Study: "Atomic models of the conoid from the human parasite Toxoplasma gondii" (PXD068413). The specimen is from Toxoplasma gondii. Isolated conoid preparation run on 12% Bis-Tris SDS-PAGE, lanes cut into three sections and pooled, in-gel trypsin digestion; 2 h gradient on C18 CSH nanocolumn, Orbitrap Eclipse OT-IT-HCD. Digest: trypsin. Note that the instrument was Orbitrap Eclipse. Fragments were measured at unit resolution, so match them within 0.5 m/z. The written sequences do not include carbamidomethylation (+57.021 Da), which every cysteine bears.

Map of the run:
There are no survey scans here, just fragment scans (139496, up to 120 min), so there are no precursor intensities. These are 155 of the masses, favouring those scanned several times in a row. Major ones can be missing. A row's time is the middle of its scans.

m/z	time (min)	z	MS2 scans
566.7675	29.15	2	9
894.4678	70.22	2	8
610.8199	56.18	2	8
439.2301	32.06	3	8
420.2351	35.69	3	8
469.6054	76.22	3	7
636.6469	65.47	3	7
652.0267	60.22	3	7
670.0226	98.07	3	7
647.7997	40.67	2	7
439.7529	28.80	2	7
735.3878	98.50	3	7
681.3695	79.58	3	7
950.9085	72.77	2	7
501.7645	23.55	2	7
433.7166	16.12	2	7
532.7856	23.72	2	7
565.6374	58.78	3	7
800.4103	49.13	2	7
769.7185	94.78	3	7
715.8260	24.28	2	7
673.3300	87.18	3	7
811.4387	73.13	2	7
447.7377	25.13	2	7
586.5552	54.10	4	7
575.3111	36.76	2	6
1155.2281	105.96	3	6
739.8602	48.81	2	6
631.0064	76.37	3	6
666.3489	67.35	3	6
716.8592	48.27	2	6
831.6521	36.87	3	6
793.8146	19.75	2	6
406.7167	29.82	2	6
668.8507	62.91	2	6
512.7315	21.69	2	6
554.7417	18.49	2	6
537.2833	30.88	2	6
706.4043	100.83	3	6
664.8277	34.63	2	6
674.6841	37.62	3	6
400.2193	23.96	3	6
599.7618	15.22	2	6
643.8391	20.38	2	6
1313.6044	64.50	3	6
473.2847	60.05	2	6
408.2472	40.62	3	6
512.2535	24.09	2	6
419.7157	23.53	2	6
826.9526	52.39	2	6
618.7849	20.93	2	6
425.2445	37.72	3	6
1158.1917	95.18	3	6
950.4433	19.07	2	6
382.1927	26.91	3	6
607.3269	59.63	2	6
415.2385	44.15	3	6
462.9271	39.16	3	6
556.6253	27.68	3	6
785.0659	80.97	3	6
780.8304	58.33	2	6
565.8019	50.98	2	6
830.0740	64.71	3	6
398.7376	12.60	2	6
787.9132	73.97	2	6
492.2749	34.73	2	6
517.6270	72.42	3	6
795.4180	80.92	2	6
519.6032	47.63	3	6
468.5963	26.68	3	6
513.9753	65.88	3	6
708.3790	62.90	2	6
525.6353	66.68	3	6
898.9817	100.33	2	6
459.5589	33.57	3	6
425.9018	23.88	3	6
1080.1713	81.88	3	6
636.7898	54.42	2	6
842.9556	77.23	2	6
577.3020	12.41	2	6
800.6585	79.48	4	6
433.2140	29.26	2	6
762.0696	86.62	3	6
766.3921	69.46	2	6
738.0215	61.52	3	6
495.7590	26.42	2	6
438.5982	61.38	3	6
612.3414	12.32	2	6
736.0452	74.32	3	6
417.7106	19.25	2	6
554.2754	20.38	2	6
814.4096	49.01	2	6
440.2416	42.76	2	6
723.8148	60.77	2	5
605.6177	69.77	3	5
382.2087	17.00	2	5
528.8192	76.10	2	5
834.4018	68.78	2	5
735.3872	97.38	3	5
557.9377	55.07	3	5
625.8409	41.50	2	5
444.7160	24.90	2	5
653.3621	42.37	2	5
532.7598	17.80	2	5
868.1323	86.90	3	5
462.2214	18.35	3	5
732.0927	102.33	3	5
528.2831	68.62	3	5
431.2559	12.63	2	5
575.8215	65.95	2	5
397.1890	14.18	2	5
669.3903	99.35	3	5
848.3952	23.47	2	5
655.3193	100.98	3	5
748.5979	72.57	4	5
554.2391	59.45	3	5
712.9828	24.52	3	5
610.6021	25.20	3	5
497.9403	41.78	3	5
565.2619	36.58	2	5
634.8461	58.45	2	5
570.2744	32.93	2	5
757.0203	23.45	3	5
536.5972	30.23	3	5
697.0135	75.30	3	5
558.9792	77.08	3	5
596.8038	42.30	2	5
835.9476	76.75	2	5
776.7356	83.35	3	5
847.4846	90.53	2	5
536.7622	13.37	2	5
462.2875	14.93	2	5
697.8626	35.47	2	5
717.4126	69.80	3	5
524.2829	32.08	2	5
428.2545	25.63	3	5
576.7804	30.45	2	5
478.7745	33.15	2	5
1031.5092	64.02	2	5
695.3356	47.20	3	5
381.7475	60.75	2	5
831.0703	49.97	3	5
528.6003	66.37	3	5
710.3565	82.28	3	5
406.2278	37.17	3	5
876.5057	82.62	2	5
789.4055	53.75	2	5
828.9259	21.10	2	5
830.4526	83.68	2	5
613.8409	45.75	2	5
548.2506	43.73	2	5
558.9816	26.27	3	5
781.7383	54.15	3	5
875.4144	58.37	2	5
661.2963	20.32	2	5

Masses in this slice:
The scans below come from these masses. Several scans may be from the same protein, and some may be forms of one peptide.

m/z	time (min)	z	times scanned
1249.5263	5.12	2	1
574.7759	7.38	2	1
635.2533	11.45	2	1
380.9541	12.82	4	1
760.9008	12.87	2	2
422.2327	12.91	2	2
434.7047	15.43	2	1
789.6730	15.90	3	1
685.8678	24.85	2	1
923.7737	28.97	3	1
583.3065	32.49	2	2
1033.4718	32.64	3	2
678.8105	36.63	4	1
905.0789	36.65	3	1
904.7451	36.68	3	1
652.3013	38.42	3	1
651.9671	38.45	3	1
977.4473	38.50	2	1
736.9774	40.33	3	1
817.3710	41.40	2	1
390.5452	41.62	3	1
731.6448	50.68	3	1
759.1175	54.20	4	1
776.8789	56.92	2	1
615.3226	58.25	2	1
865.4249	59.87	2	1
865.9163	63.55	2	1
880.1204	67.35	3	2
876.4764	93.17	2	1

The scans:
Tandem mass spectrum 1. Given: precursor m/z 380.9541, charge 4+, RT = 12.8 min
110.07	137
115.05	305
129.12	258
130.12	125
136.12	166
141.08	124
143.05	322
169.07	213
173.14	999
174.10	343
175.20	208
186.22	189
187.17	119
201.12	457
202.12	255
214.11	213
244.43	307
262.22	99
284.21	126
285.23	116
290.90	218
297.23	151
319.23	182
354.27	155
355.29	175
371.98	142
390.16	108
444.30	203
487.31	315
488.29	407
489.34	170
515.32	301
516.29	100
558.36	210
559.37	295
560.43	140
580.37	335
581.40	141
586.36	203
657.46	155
Sequences that fit:
1) GRTEAAAAAAAPQAHK: 99%
Source protein: Minor histocompatibility antigen h13, putative (TGME49_237150, S8GDV7)
Peak annotations:
284.21  y2 +HK
355.29  y3 +A
580.37  y5 +PQ
290.90  y5++
214.11  b2 +GR
444.30  b4 +TE
515.32  b5 +A
586.36  b6 +A
657.46  b7 +A
129.12  y1-H2O
297.23  b3-H2O
186.22  a2
558.36  a6
110.07  immonium H
516.29  b5 13C
581.40  y5 13C

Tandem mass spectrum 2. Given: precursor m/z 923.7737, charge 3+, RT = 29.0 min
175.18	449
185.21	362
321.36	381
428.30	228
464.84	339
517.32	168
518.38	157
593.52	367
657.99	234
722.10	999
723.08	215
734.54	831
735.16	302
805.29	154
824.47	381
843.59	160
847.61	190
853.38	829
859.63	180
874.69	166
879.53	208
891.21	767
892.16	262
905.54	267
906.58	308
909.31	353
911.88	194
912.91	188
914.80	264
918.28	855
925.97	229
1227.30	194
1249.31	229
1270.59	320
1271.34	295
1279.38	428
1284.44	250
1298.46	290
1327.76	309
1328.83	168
Sequences that fit:
1) VLSGPDTEERQDAGEAGESAEGRPGVR: 90%
Source protein: Uncharacterized protein (TGME49_246990, S8G9E8)
Peak annotations:
175.18  y1 +R
428.30  y4 +PGV
321.36  y6++ +GR
593.52  y12++
722.10  y15++ +AGE
843.59  y17++ +QD
734.54  y21+++
805.29  y23+++ +PD
1279.38  y25++ +SG
853.38  y25+++
891.21  y26+++ +L
1327.76  b12
1298.46  b26++
185.21  a2
464.84  y9++ or b9++
657.99  y13++ or y19+++
824.47  y24+++ or y8-NH3
1328.83  b12 13C

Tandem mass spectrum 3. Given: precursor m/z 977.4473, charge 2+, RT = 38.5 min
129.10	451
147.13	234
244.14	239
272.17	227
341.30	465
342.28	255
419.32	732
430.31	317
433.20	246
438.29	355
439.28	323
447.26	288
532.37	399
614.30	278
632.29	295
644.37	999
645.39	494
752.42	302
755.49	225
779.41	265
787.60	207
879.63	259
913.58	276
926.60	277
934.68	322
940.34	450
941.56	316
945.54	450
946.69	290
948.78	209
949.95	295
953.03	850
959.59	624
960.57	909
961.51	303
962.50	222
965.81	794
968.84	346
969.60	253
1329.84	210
Sequences that fit:
1) DSDDKAFNAAM[Oxidation]QPGTELK: 90%
Source protein: Uncharacterized protein (TGME49_246990, S8G9E8)
Peak annotations:
147.13  y1 +K
644.37  y6
433.20  b4
632.29  b6 +KA
779.41  b7 +F
129.10  y1-H2O
755.49  y7-NH3
614.30  b6-H2O
968.84  p-H2O++
645.39  y6 13C

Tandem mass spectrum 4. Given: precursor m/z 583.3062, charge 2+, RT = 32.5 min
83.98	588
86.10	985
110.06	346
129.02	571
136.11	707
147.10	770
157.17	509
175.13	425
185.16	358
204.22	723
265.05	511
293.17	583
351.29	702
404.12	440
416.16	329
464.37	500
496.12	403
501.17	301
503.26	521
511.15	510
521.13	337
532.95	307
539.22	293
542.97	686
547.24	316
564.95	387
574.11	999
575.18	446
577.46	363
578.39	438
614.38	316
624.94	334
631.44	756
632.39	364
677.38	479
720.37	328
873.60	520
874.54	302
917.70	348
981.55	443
Sequences that fit:
1) LANM[Oxidation]QQIFGK: 99%
Source protein: Palmitoyltransferase (TGME49_217870, A0A125YSQ2)
Peak annotations:
147.10  y1 +K
204.22  y2 +G
351.29  y3 +F
464.37  y4 +I
720.37  y6 +QQ
981.55  y8 +NM[Oxidation]
185.16  b2 +LA
157.17  a2

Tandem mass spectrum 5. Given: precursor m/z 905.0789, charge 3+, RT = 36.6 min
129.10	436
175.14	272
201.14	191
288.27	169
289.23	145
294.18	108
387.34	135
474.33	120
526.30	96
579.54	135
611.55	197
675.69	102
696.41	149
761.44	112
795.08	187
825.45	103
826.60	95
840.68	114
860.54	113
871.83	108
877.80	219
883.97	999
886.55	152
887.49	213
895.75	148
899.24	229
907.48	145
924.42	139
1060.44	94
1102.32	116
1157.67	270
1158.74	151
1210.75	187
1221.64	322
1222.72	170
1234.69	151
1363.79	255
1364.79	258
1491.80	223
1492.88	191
Sequences that fit:
1) EVLAYREDEEEKPAEVEGESEM[Oxidation]K as its M+1 isotope: 90%
Source protein: Minor histocompatibility antigen h13, putative (TGME49_237150, S8GDV7)
Peak annotations:
294.18  y2 +M[Oxidation]K
696.41  y6
825.45  y7 +E
924.42  y8 +V
1221.64  y11 +PAE
611.55  y11++
675.69  y12++ +K
1234.69  b10
1363.79  b11 +E
1491.80  b12 +K
795.08  b13++ +P
1102.32  b19++
129.10  y1-H2O
907.48  y8-NH3
201.14  a2
1222.72  y11 13C
1364.79  b11 13C
1492.88  b12 13C

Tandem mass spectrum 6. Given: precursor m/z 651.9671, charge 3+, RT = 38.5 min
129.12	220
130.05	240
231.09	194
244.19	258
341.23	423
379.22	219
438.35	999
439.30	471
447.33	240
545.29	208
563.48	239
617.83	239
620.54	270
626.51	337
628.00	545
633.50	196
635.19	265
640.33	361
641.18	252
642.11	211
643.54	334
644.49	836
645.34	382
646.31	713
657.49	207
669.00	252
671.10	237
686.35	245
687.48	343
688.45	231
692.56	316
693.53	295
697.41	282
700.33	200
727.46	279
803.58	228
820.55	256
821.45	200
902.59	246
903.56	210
Sequences that fit:
1) DSDDKAFNAAM[Oxidation]QPGTELK: 60%
Source protein: Uncharacterized protein (TGME49_246990, S8G9E8), if the peptide is right
Peak annotations:
644.49  y6
697.41  y13++
447.33  b8++
129.12  y1-H2O
130.05  y1-NH3
646.31  p-H2O+++
645.34  y6 13C

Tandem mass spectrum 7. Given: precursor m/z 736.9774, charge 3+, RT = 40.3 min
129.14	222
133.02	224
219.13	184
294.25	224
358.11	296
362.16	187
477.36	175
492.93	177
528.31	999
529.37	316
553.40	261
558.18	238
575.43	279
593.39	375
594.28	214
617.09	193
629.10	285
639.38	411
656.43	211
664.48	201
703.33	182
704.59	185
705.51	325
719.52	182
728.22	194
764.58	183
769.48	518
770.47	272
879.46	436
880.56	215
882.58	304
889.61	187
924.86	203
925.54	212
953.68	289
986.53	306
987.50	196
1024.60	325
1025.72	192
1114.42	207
Sequences that fit:
1) GSGCCCSSEEAAALLQPHM[Oxidation]K: 99%
Source protein: Nucleosome assembly protein (NAP), putative (TGME49_288630, A0A125YGQ7)
Peak annotations:
294.25  y2 +M[Oxidation]K
528.31  y4 +PH
656.43  y5 +Q
769.48  y6 +L
882.58  y7 +L
953.68  y8 +A
477.36  y8++
1024.60  y9 +A
764.58  y14++
924.86  y16++ +CC
617.09  y16+++
362.16  b4
1114.42  b10
593.39  b11++ +A
629.10  b12++ +A
664.48  b13++ +A
129.14  y1-H2O
639.38  y5-NH3
529.37  y4 13C
770.47  y6 13C
1025.72  y9 13C

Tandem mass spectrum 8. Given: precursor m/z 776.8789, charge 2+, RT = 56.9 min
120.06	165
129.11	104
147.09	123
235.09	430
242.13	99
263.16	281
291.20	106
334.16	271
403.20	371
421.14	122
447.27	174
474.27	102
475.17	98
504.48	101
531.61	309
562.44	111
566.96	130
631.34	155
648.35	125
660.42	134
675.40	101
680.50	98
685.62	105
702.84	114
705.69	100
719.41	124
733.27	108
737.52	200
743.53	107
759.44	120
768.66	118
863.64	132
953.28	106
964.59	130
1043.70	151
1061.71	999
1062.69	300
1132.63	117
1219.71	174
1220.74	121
Sequences that fit:
1) DFASAPTTSLDGVSGK: 99%
Source protein: Palmitoyltransferase (TGME49_217870, A0A125YSQ2)
Peak annotations:
147.09  y1 +K
291.20  y3 +SG
447.27  y5 +GV
562.44  y6 +D
675.40  y7 +L
863.64  y9 +TS
964.59  y10 +T
1061.71  y11 +P
531.61  y11++
1132.63  y12 +A
566.96  y12++
1219.71  y13 +S
719.41  y15++ +FA
263.16  b2 +DF
334.16  b3 +A
421.14  b4 +S
129.11  y1-H2O
403.20  b4-H2O
474.27  b5-H2O
235.09  a2
120.06  immonium F
1062.69  y11 13C
1220.74  y13 13C

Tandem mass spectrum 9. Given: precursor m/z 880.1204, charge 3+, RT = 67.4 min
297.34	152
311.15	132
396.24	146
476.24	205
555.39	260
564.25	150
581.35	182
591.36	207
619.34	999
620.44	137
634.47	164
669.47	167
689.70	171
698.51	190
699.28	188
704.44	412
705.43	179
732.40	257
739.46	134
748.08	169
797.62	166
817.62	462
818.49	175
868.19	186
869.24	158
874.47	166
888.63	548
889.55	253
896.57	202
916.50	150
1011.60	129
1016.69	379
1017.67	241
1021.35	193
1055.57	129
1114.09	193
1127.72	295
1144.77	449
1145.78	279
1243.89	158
Sequences that fit:
1) QANVSVKPDQAEQVQQALLDTEAR: 90%
Source protein: Uncharacterized protein (TGME49_246990, S8G9E8)
Peak annotations:
476.24  y4
591.36  y5 +D
704.44  y6 +L
817.62  y7 +L
888.63  y8 +A
1016.69  y9 +Q
1144.77  y10 +Q
1243.89  y11 +V
634.47  b12++
698.51  b13++ +Q
748.08  b14++ +V
1127.72  y10-NH3
1011.60  y18-H2O++
297.34  b3-NH3
396.24  b4-NH3
581.35  b6-H2O
689.70  b13-H2O++
874.47  p-H2O+++
705.43  y6 13C
818.49  y7 13C
889.55  y8 13C
1017.67  y9 13C
1145.78  y10 13C

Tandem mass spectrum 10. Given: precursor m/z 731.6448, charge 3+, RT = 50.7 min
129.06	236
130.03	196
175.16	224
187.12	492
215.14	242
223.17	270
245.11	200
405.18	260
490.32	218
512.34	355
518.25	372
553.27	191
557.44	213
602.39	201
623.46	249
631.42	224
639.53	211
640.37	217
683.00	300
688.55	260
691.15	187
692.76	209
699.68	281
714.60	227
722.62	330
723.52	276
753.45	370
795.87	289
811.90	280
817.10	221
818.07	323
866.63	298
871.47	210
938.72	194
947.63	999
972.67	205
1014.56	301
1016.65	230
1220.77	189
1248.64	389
Relative to scan 7, the neutral mass is about 16.00 Da lighter. Shifted by that mass: scan 7's y4 to 512.34, y5 to 640.37, y6 to 753.45, y7 to 866.63.
Sequences that fit:
1) GSGCCCSSEEAAALLQPHMK: 60%
Source protein: Nucleosome assembly protein (NAP), putative (TGME49_288630, A0A125YGQ7), if the peptide is right
Peak annotations:
512.34  y4
640.37  y5 +Q
753.45  y6 +L
866.63  y7 +L
129.06  y1-H2O
623.46  y5-NH3

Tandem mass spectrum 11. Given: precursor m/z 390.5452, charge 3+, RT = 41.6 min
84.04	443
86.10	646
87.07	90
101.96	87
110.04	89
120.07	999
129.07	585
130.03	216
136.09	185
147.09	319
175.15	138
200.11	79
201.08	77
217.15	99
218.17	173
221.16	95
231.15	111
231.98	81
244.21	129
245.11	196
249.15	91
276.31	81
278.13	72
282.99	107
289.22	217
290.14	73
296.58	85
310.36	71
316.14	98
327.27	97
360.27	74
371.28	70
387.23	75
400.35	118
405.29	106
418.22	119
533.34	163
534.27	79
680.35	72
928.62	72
Sequences that fit:
1) IKFTFDEAAK: 99%
Source protein: Nucleosome assembly protein (NAP), putative (TGME49_288630, A0A125YGQ7)
Peak annotations:
147.09  y1 +K
218.17  y2 +A
289.22  y3 +A
418.22  y4 +E
533.34  y5 +D
680.35  y6 +F
928.62  y8 +FT
129.07  y1-H2O
200.11  y2-H2O
371.28  b3-H2O
310.36  b5-H2O++
86.10  immonium L/I
120.07  immonium F

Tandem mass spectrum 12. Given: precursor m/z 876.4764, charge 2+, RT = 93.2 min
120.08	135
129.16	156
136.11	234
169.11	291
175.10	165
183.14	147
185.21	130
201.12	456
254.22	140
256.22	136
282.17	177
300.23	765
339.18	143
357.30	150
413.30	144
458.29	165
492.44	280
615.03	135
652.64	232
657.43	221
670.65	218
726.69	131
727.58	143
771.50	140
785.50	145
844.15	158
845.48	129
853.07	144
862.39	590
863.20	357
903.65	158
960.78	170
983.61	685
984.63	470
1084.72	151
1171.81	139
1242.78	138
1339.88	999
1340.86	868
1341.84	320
Sequences that fit:
1) EAVLPASTPPLAFPWR: 99%
Source protein: Dolichyl-phosphate beta-glucosyltransferase (TGME49_216540, S8EWV3)
Peak annotations:
175.10  y1 +R
458.29  y3 +PW
983.61  y8
1084.72  y9 +T
1171.81  y10 +S
1242.78  y11 +A
1339.88  y12 +P
670.65  y12++
201.12  b2 +EA
300.23  b3 +V
413.30  b4 +L
771.50  y6-H2O
183.14  b2-H2O
282.17  b3-H2O
492.44  y8++ or b5-H2O
120.08  immonium F
984.63  y8 13C
1340.86  y12 13C

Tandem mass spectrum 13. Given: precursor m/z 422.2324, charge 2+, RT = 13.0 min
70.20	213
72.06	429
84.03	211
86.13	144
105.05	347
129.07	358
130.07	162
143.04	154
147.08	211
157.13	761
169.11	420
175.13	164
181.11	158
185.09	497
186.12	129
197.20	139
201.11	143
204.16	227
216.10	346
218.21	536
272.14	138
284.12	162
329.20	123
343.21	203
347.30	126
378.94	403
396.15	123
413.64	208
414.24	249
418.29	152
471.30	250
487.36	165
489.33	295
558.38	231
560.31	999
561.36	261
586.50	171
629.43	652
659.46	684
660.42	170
Sequences that fit:
1) SPVAAAEAK: 99%
Source protein: Nucleosome assembly protein (NAP), putative (TGME49_288630, A0A125YGQ7)
Peak annotations:
147.08  y1 +K
218.21  y2 +A
347.30  y3 +E
418.29  y4 +A
489.33  y5 +A
560.31  y6 +A
659.46  y7 +V
378.94  y8++ +P
185.09  b2 +SP
284.12  b3 +V
129.07  y1-H2O
201.11  y2-NH3
329.20  y3-H2O
471.30  y5-H2O
157.13  a2
70.20  immonium P
72.06  immonium V
561.36  y6 13C
660.42  y7 13C

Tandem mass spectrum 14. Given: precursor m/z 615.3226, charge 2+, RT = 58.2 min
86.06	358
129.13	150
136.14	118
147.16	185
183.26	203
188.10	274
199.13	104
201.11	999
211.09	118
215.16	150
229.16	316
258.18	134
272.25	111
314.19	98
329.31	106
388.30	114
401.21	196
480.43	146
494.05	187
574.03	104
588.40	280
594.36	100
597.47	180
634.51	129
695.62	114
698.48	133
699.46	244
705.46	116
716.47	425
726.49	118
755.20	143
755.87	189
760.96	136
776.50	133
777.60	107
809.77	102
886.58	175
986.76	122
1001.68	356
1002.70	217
Sequences that fit:
1) DLDGIQAELQK: 99%
Source protein: Nucleosome assembly protein (NAP), putative (TGME49_288630, A0A125YGQ7)
Peak annotations:
147.16  y1 +K
388.30  y3 +LQ
588.40  y5 +AE
716.47  y6 +Q
886.58  y8 +GI
1001.68  y9 +D
229.16  b2 +DL
401.21  b4 +DG
129.13  y1-H2O
258.18  y2-NH3
698.48  y6-H2O
699.46  y6-NH3
211.09  b2-H2O
201.11  a2
86.06  immonium L/I
1002.70  y9 13C

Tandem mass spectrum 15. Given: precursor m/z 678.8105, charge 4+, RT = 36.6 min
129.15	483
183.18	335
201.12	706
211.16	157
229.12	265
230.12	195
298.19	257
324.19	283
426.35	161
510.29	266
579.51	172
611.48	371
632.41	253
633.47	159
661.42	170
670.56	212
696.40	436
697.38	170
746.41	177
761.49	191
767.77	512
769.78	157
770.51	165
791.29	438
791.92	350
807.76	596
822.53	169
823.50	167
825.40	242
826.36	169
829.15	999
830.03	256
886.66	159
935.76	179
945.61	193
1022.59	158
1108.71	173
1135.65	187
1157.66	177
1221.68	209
Sequences that fit:
1) EVLAYREDEEEKPAEVEGESEM[Oxidation]K: 90%
Source protein: Minor histocompatibility antigen h13, putative (TGME49_237150, S8GDV7)
Peak annotations:
510.29  y4
696.40  y6 +GE
825.40  y7 +E
1221.68  y11
611.48  y11++
767.77  y19+++
791.29  y20+++ +A
829.15  y21+++ +L
229.12  b2 +EV
746.41  b12++
129.15  y1-H2O
211.16  b2-H2O
324.19  b3-H2O
935.76  b16-H2O++
201.12  a2
697.38  y6 13C

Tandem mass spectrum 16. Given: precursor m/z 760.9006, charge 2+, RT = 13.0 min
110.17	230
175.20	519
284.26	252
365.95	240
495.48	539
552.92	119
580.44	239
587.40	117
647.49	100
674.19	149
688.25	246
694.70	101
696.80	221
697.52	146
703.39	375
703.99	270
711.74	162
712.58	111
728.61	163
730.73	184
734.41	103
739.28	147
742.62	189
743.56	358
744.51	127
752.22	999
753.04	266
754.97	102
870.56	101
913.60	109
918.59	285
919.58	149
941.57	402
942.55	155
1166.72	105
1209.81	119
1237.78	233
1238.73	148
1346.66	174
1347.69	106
Sequences that fit:
1) GRTEAAAAAAAPQAHK: 90%
Source protein: Minor histocompatibility antigen h13, putative (TGME49_237150, S8GDV7)
Peak annotations:
284.26  y2 +HK
580.44  y5 +PQA
728.61  b8
870.56  b10 +AA
941.57  b11 +A
1166.72  b13 +PQ
1237.78  b14 +A
918.59  y10-NH3
913.60  a11
752.22  p-H2O++
110.17  immonium H
919.58  y10-NH3 13C
942.55  b11 13C
1238.73  b14 13C

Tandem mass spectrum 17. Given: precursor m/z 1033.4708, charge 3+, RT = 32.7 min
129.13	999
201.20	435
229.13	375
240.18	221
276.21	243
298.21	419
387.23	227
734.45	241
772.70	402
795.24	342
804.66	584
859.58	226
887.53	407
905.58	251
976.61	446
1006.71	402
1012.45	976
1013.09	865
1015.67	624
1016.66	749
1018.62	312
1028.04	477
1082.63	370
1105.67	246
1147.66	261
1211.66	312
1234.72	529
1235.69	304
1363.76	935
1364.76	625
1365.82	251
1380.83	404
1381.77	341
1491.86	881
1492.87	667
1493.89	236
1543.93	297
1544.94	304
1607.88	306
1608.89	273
Relative to scan 15, this peptide measures about 386.18 Da heavier. Recurring here: scan 15's b2. Shifted by that mass, divided by the ion's charge: that scan's y6 to 1082.63 (y9 here), y7 to 1211.66 (y10 here), y11 to 1607.88 (y14 here), y11++ to 804.66 (y14++ here).
Sequences that fit:
1) EVLAYREDEEEKPAEVEGESEM[Oxidation]KEEK: 90%
Source protein: Minor histocompatibility antigen h13, putative (TGME49_237150, S8GDV7)
Peak annotations:
276.21  y2 +EK
1082.63  y9
1211.66  y10 +E
1607.88  y14
804.66  y14++
229.13  b2 +EV
976.61  b8
1105.67  b9 +E
1234.72  b10 +E
1363.76  b11 +E
1491.86  b12 +K
795.24  b13++ +P
387.23  y3-H2O
859.58  y15-H2O++
201.20  a2
1235.69  b10 13C
1364.76  b11 13C
1492.87  b12 13C
1608.89  y14 13C

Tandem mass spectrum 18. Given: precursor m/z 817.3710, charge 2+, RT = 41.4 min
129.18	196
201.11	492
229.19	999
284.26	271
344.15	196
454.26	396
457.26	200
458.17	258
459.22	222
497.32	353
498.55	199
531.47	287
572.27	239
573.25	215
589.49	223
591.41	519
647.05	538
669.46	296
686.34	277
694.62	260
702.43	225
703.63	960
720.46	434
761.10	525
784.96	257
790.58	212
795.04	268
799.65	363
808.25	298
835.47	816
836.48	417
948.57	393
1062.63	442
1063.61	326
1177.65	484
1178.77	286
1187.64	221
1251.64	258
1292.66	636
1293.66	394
Sequences that fit:
1) IDLDDNIDEHGSYK: 99%
Source protein: Nucleosome assembly protein (NAP), putative (TGME49_288630, A0A125YGQ7)
Peak annotations:
454.26  y4
591.41  y5 +H
720.46  y6 +E
835.47  y7 +D
948.57  y8 +I
1062.63  y9 +N
1177.65  y10 +D
589.49  y10++
1292.66  y11 +D
647.05  y11++
703.63  y12++ +L
761.10  y13++ +D
229.19  b2 +ID
457.26  b4 +LD
572.27  b5 +D
686.34  b6 +N
129.18  y1-H2O
702.43  y6-H2O
694.62  y12-H2O++
669.46  b6-NH3
201.11  a2
808.25  p-H2O++
836.48  y7 13C
1063.61  y9 13C
1178.77  y10 13C
1293.66  y11 13C

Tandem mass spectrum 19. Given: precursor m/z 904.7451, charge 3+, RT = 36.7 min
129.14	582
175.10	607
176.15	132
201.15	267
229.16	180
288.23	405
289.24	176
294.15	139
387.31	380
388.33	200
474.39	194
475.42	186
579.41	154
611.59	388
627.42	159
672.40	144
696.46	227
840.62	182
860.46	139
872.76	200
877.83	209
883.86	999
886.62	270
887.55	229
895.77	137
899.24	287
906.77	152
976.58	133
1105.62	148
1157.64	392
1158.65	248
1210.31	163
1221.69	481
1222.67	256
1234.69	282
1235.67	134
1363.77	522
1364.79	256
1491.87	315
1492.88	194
The same neutral mass as scan 15, at another charge and at about the same time. The peaks in common include that scan's b2, y6, y11 and y11++.
Sequences that fit:
1) EVLAYREDEEEKPAEVEGESEM[Oxidation]K: 90%
Source protein: Minor histocompatibility antigen h13, putative (TGME49_237150, S8GDV7)
Peak annotations:
294.15  y2 +M[Oxidation]K
696.46  y6
1221.69  y11
611.59  y11++
229.16  b2 +EV
976.58  b8
1105.62  b9 +E
1234.69  b10 +E
1363.77  b11 +E
1491.87  b12 +K
1210.31  b21++
129.14  y1-H2O
899.24  p-H2O+++
1222.67  y11 13C
1235.67  b10 13C
1364.79  b11 13C
1492.88  b12 13C

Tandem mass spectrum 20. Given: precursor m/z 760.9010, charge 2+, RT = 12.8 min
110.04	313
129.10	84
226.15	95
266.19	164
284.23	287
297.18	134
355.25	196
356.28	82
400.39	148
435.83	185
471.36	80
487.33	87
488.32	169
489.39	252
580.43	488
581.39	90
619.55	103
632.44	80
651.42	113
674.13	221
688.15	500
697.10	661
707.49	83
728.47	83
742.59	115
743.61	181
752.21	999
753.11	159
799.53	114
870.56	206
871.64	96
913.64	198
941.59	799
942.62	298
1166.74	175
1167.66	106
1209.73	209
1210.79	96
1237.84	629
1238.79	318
The same neutral mass as scan 1, at another charge and at about the same time. Shared peaks include scan 1's y2, y3 and y5.
Sequences that fit:
1) GRTEAAAAAAAPQAHK: 90%
Source protein: Minor histocompatibility antigen h13, putative (TGME49_237150, S8GDV7)
Peak annotations:
284.23  y2 +HK
355.25  y3 +A
580.43  y5 +PQ
651.42  y6 +A
728.47  b8
799.53  b9 +A
400.39  b9++
870.56  b10 +A
435.83  b10++
941.59  b11 +A
471.36  b11++
1166.74  b13 +PQ
1237.84  b14 +A
619.55  b14++
688.15  b15++ +H
129.10  y1-H2O
266.19  y2-H2O
297.18  b3-H2O
487.33  a5
1209.73  a14
752.21  p-H2O++
110.04  immonium H
581.39  y5 13C
871.64  b10 13C
942.62  b11 13C
1167.66  b13 13C
1238.79  b14 13C

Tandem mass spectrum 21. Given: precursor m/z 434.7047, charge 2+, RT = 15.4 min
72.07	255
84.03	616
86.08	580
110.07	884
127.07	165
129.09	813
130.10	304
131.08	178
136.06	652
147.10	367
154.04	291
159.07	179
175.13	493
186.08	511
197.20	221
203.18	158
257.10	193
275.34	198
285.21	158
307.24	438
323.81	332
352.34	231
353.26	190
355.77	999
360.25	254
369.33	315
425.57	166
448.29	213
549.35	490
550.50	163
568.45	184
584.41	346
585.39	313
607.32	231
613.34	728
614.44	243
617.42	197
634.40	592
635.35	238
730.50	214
Sequences that fit: unassigned

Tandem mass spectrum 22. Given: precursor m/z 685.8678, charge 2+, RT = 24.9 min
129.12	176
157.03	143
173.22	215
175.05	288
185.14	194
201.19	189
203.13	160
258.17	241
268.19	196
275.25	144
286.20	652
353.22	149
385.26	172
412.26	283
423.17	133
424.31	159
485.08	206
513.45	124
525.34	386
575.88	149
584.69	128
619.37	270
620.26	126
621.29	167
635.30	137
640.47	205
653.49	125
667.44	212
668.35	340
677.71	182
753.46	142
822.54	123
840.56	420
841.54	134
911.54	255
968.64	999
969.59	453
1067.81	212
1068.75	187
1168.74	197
Sequences that fit:
1) TTTVGASIDIHQK: 99%
Source protein: Minor histocompatibility antigen h13, putative (TGME49_237150, S8GDV7)
Peak annotations:
275.25  y2 +QK
412.26  y3 +H
525.34  y4 +I
640.47  y5 +D
753.46  y6 +I
840.56  y7 +S
911.54  y8 +A
968.64  y9 +G
485.08  y9++
1067.81  y10 +V
1168.74  y11 +T
203.13  b2 +TT
129.12  y1-H2O
258.17  y2-NH3
822.54  y7-H2O
575.88  y11-H2O++
185.14  b2-H2O
286.20  b3-H2O
385.26  b4-H2O
513.45  b6-H2O
841.54  y7 13C
969.59  y9 13C

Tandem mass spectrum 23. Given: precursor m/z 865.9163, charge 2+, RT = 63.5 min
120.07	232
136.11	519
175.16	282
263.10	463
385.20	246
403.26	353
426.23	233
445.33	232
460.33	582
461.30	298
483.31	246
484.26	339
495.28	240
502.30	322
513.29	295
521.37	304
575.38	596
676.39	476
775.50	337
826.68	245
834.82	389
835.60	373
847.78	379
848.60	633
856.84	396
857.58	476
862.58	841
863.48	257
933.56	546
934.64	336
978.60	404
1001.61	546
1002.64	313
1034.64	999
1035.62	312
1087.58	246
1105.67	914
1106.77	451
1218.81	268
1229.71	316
Sequences that fit:
1) FDYSLATASVTN[Deamidated]GNAAK: 95%
Source protein: Minor histocompatibility antigen h13, putative (TGME49_237150, S8GDV7)
Peak annotations:
403.26  y4
460.33  y5 +G
575.38  y6 +N[Deamidated]
676.39  y7 +T
775.50  y8 +V
862.58  y9 +S
933.56  y10 +A
1034.64  y11 +T
1105.67  y12 +A
1218.81  y13 +L
263.10  b2 +FD
426.23  b3 +Y
513.29  b4 +S
385.20  y4-H2O
1087.58  y12-H2O
495.28  b4-H2O
856.84  p-H2O++
136.11  immonium Y
863.48  y9 13C
934.64  y10 13C
1035.62  y11 13C
1106.77  y12 13C

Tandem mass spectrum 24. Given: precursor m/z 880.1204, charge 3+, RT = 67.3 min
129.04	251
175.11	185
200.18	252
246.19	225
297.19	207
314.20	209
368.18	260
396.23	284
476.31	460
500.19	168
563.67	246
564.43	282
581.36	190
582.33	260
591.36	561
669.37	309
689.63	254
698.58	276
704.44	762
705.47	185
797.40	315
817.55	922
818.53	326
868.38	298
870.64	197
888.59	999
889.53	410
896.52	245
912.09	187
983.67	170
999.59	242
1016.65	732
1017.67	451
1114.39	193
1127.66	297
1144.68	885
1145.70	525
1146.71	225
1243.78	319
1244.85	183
Same precursor as scan 9 and at about the same time. Recurring here: that scan's y4, y5, y6, y7, y8, y9, y10 and y11.
Sequences that fit:
1) QANVSVKPDQAEQVQQALLDTEAR: 99%
Source protein: Uncharacterized protein (TGME49_246990, S8G9E8)
Peak annotations:
175.11  y1 +R
246.19  y2 +A
476.31  y4 +TE
591.36  y5 +D
704.44  y6 +L
817.55  y7 +L
888.59  y8 +A
1016.65  y9 +Q
1144.68  y10 +Q
1243.78  y11 +V
200.18  b2 +QA
314.20  b3 +N
500.19  b5 +VS
698.58  b13++
870.64  y8-H2O
999.59  y9-NH3
1127.66  y10-NH3
297.19  b3-NH3
396.23  b4-NH3
581.36  b6-H2O
582.33  b6-NH3
689.63  b13-H2O++
705.47  y6 13C
818.53  y7 13C
889.53  y8 13C
1017.67  y9 13C
1145.70  y10 13C
1244.85  y11 13C

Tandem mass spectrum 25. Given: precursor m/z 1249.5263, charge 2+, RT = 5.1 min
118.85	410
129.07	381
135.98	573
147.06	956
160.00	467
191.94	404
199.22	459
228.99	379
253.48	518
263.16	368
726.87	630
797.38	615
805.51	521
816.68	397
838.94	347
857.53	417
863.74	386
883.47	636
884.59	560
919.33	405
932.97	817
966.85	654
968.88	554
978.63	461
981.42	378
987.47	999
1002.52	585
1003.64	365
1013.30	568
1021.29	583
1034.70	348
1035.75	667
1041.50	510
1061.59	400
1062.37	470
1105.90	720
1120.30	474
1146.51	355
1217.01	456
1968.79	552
Sequences that fit: not identified

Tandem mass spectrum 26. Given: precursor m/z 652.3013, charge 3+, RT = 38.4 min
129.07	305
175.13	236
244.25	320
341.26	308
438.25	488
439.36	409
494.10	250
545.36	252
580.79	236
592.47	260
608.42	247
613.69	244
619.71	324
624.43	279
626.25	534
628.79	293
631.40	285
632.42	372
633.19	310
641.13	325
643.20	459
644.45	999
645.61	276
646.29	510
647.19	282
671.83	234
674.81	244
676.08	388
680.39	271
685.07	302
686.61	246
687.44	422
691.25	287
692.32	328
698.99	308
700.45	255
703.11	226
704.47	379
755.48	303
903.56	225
Sequences that fit:
1) DSDDKAFNAAM[Oxidation]QPGTELK as its M+1 isotope: 40%
Source protein: Uncharacterized protein (TGME49_246990, S8G9E8), if the peptide is right
Peak annotations:
644.45  y6
613.69  y17+++
632.42  b6
704.47  b13++
129.07  y1-H2O
175.13  a2
646.29  p-H2O+++
645.61  y6 13C

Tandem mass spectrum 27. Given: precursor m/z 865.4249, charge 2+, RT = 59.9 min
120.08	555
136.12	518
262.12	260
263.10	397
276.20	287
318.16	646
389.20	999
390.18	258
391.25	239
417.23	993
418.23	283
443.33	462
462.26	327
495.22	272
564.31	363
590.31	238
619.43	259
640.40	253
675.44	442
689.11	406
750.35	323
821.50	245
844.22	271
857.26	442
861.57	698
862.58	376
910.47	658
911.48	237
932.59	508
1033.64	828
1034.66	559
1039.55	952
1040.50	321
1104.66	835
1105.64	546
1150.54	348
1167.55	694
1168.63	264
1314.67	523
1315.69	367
Sequences that fit:
1) FDYSLATASVTNGNAAK: 90%
Source protein: Minor histocompatibility antigen h13, putative (TGME49_237150, S8GDV7)
Peak annotations:
675.44  y7
861.57  y9 +SV
932.59  y10 +A
1033.64  y11 +T
1104.66  y12 +A
263.10  b2 +FD
443.33  y5-NH3
495.22  b4-H2O
136.12  immonium Y
862.58  y9 13C
1034.66  y11 13C
1105.64  y12 13C

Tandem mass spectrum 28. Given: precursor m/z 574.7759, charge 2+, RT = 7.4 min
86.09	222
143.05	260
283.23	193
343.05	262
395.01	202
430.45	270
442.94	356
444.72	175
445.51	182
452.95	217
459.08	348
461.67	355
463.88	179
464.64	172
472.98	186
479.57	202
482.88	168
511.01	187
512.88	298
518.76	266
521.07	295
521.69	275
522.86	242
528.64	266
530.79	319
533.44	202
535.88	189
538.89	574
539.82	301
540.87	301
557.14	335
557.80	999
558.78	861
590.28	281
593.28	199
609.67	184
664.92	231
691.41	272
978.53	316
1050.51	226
Sequences that fit:
1) VAGDDTPTSASK: 55%
Source protein: DNA-directed RNA polymerase (POLRMT, S8ENG7), if the peptide is right
Peak annotations:
590.28  y6
691.41  y7 +T
461.67  y9++ +DD
978.53  y10 +G
343.05  b4
143.05  a2

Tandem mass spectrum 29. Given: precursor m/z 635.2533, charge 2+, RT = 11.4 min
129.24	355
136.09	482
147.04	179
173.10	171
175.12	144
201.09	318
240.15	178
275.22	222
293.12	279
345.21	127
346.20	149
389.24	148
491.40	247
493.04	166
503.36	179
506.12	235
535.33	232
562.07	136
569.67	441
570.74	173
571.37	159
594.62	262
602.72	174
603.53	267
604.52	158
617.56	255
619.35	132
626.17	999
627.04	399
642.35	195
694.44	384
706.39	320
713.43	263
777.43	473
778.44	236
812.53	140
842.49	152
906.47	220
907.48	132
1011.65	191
Sequences that fit:
1) EAYEASCM[Oxidation]HR: 99%
Source protein: Minor histocompatibility antigen h13, putative (TGME49_237150, S8GDV7)
Peak annotations:
175.12  y1 +R
619.35  y4 +CM[Oxidation]H
706.39  y5 +S
777.43  y6 +A
389.24  y6++
906.47  y7 +E
535.33  y8++ +Y
201.09  b2 +EA
493.04  b4 +YE
346.20  b3-H2O
173.10  a2
626.17  p-H2O++
136.09  immonium Y
778.44  y6 13C
907.48  y7 13C

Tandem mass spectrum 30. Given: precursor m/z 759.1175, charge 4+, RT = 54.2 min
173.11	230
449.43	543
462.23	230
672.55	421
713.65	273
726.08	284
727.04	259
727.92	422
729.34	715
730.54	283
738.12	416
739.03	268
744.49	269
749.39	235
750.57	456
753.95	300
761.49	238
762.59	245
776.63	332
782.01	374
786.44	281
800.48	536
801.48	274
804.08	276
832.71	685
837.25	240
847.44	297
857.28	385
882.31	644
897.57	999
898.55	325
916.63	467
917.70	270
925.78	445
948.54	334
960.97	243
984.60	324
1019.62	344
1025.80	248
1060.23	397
Sequences that fit:
1) AAGISHYSPHPCQLSGVSAESPAGPLEASR: 90%
Source protein: Uncharacterized protein (TGME49_234200, S8GEH9)
Peak annotations:
462.23  y4
672.55  y6 +PL
729.34  y7 +G
800.48  y8 +A
897.57  y9 +P
449.43  y9++
984.60  y10 +S
804.08  b15++
832.71  b16++ +G
882.31  b17++ +V
925.78  b18++ +S
960.97  b19++ +A
1025.80  b20++ +E
916.63  b18-H2O++
1060.23  b21-H2O++
730.54  y7 13C
801.48  y8 13C
898.55  y9 13C

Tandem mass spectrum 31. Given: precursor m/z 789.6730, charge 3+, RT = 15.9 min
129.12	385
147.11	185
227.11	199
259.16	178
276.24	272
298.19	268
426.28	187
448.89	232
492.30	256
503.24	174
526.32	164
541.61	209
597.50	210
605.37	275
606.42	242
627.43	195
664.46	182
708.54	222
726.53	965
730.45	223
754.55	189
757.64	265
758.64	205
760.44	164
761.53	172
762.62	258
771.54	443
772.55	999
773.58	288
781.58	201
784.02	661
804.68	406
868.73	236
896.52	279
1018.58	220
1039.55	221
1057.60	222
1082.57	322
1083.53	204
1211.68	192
Compared with scan 17, the neutral mass is about 731.39 Da lighter. The peaks in common include scan 17's y2, y9, y10 and y14++. Moved by the same mass: scan 17's b10 to 503.24 (b4 here), b12 to 760.44 (b6 here).
Sequences that fit:
1) EDEEEKPAEVEGESEM[Oxidation]KEEK: 90%
Source protein: Minor histocompatibility antigen h13, putative (TGME49_237150, S8GDV7)
Peak annotations:
147.11  y1 +K
276.24  y2 +E
896.52  y7
448.89  y7++
1082.57  y9 +GE
1211.68  y10 +E
804.68  y14++
868.73  y15++ +K
708.54  y18+++ +EEE
503.24  b4
760.44  b6 +EK
1057.60  b9 +PAE
129.12  y1-H2O
259.16  y2-NH3
597.50  y10-H2O++
227.11  b2-H2O
1039.55  b9-H2O
784.02  p-H2O+++
1083.53  y9 13C

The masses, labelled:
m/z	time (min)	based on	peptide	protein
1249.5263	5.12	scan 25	unknown	-
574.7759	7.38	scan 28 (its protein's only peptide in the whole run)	VAGDDTPTSASK (uncertain)	POLRMT, if the peptide is right (rests on one peptide)
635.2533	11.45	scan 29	EAYEASCM[Oxidation]HR	Minor histocompatibility antigen h13, putative (S8GDV7)
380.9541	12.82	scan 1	GRTEAAAAAAAPQAHK	Minor histocompatibility antigen h13, putative (S8GDV7)
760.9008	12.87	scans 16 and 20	GRTEAAAAAAAPQAHK	Minor histocompatibility antigen h13, putative (S8GDV7)
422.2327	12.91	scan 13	SPVAAAEAK	Nucleosome assembly protein (NAP), putative (A0A125YGQ7)
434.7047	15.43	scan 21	unknown	-
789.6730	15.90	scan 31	EDEEEKPAEVEGESEM[Oxidation]KEEK	Minor histocompatibility antigen h13, putative (S8GDV7)
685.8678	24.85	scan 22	TTTVGASIDIHQK	Minor histocompatibility antigen h13, putative (S8GDV7)
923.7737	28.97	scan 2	VLSGPDTEERQDAGEAGESAEGRPGVR	Uncharacterized protein (S8G9E8)
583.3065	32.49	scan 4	LANM[Oxidation]QQIFGK	Palmitoyltransferase (A0A125YSQ2)
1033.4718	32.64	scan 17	EVLAYREDEEEKPAEVEGESEM[Oxidation]KEEK	Minor histocompatibility antigen h13, putative (S8GDV7)
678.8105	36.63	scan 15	EVLAYREDEEEKPAEVEGESEM[Oxidation]K	Minor histocompatibility antigen h13, putative (S8GDV7)
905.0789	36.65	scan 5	EVLAYREDEEEKPAEVEGESEM[Oxidation]K as its M+1 isotope	Minor histocompatibility antigen h13, putative (S8GDV7)
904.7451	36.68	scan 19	EVLAYREDEEEKPAEVEGESEM[Oxidation]K	Minor histocompatibility antigen h13, putative (S8GDV7)
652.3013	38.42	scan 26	DSDDKAFNAAM[Oxidation]QPGTELK as its M+1 isotope (only a guess)	Uncharacterized protein (S8G9E8), if the peptide is right
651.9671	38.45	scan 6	DSDDKAFNAAM[Oxidation]QPGTELK (uncertain)	Uncharacterized protein (S8G9E8), if the peptide is right
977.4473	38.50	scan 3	DSDDKAFNAAM[Oxidation]QPGTELK	Uncharacterized protein (S8G9E8)
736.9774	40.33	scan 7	GSGCCCSSEEAAALLQPHM[Oxidation]K	Nucleosome assembly protein (NAP), putative (A0A125YGQ7)
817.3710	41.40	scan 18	IDLDDNIDEHGSYK	Nucleosome assembly protein (NAP), putative (A0A125YGQ7)
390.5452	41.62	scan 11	IKFTFDEAAK	Nucleosome assembly protein (NAP), putative (A0A125YGQ7)
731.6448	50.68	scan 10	GSGCCCSSEEAAALLQPHMK (uncertain)	Nucleosome assembly protein (NAP), putative (A0A125YGQ7), if the peptide is right
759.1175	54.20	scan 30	AAGISHYSPHPCQLSGVSAESPAGPLEASR	Uncharacterized protein (S8GEH9)
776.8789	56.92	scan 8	DFASAPTTSLDGVSGK	Palmitoyltransferase (A0A125YSQ2)
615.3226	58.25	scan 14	DLDGIQAELQK	Nucleosome assembly protein (NAP), putative (A0A125YGQ7)
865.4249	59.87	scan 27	FDYSLATASVTNGNAAK	Minor histocompatibility antigen h13, putative (S8GDV7)
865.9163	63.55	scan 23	FDYSLATASVTN[Deamidated]GNAAK	Minor histocompatibility antigen h13, putative (S8GDV7)
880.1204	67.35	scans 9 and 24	QANVSVKPDQAEQVQQALLDTEAR	Uncharacterized protein (S8G9E8)
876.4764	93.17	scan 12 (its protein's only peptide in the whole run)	EAVLPASTPPLAFPWR	Dolichyl-phosphate beta-glucosyltransferase (S8EWV3) (rests on one peptide)

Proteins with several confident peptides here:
- Scans 1, 5, 15, 16, 17, 19, 20, 22, 23, 27, 29 and 31: 7 peptides of Minor histocompatibility antigen h13, putative (TGME49_237150, S8GDV7). These scans cover residues 2-17, 177-186, 303-332 and 389-414 of its 417 residues.
- Scans 2, 3, 9 and 24: 3 peptides of Uncharacterized protein (TGME49_246990, S8G9E8). These scans cover residues 245-271, 363-380 and 445-468 of its 544 residues. Scans 6 and 26 may belong here too.
- Scans 4 and 8: 2 peptides of Palmitoyltransferase (TGME49_217870, A0A125YSQ2). These scans cover residues 270-279 and 329-344 of its 430 residues.
- Scans 7, 11, 13, 14 and 18: 5 peptides of Nucleosome assembly protein (NAP), putative (TGME49_288630, A0A125YGQ7). These scans cover residues 30-60, 125-148 and 184-192 of its 281 residues. Scan 10 may belong here too.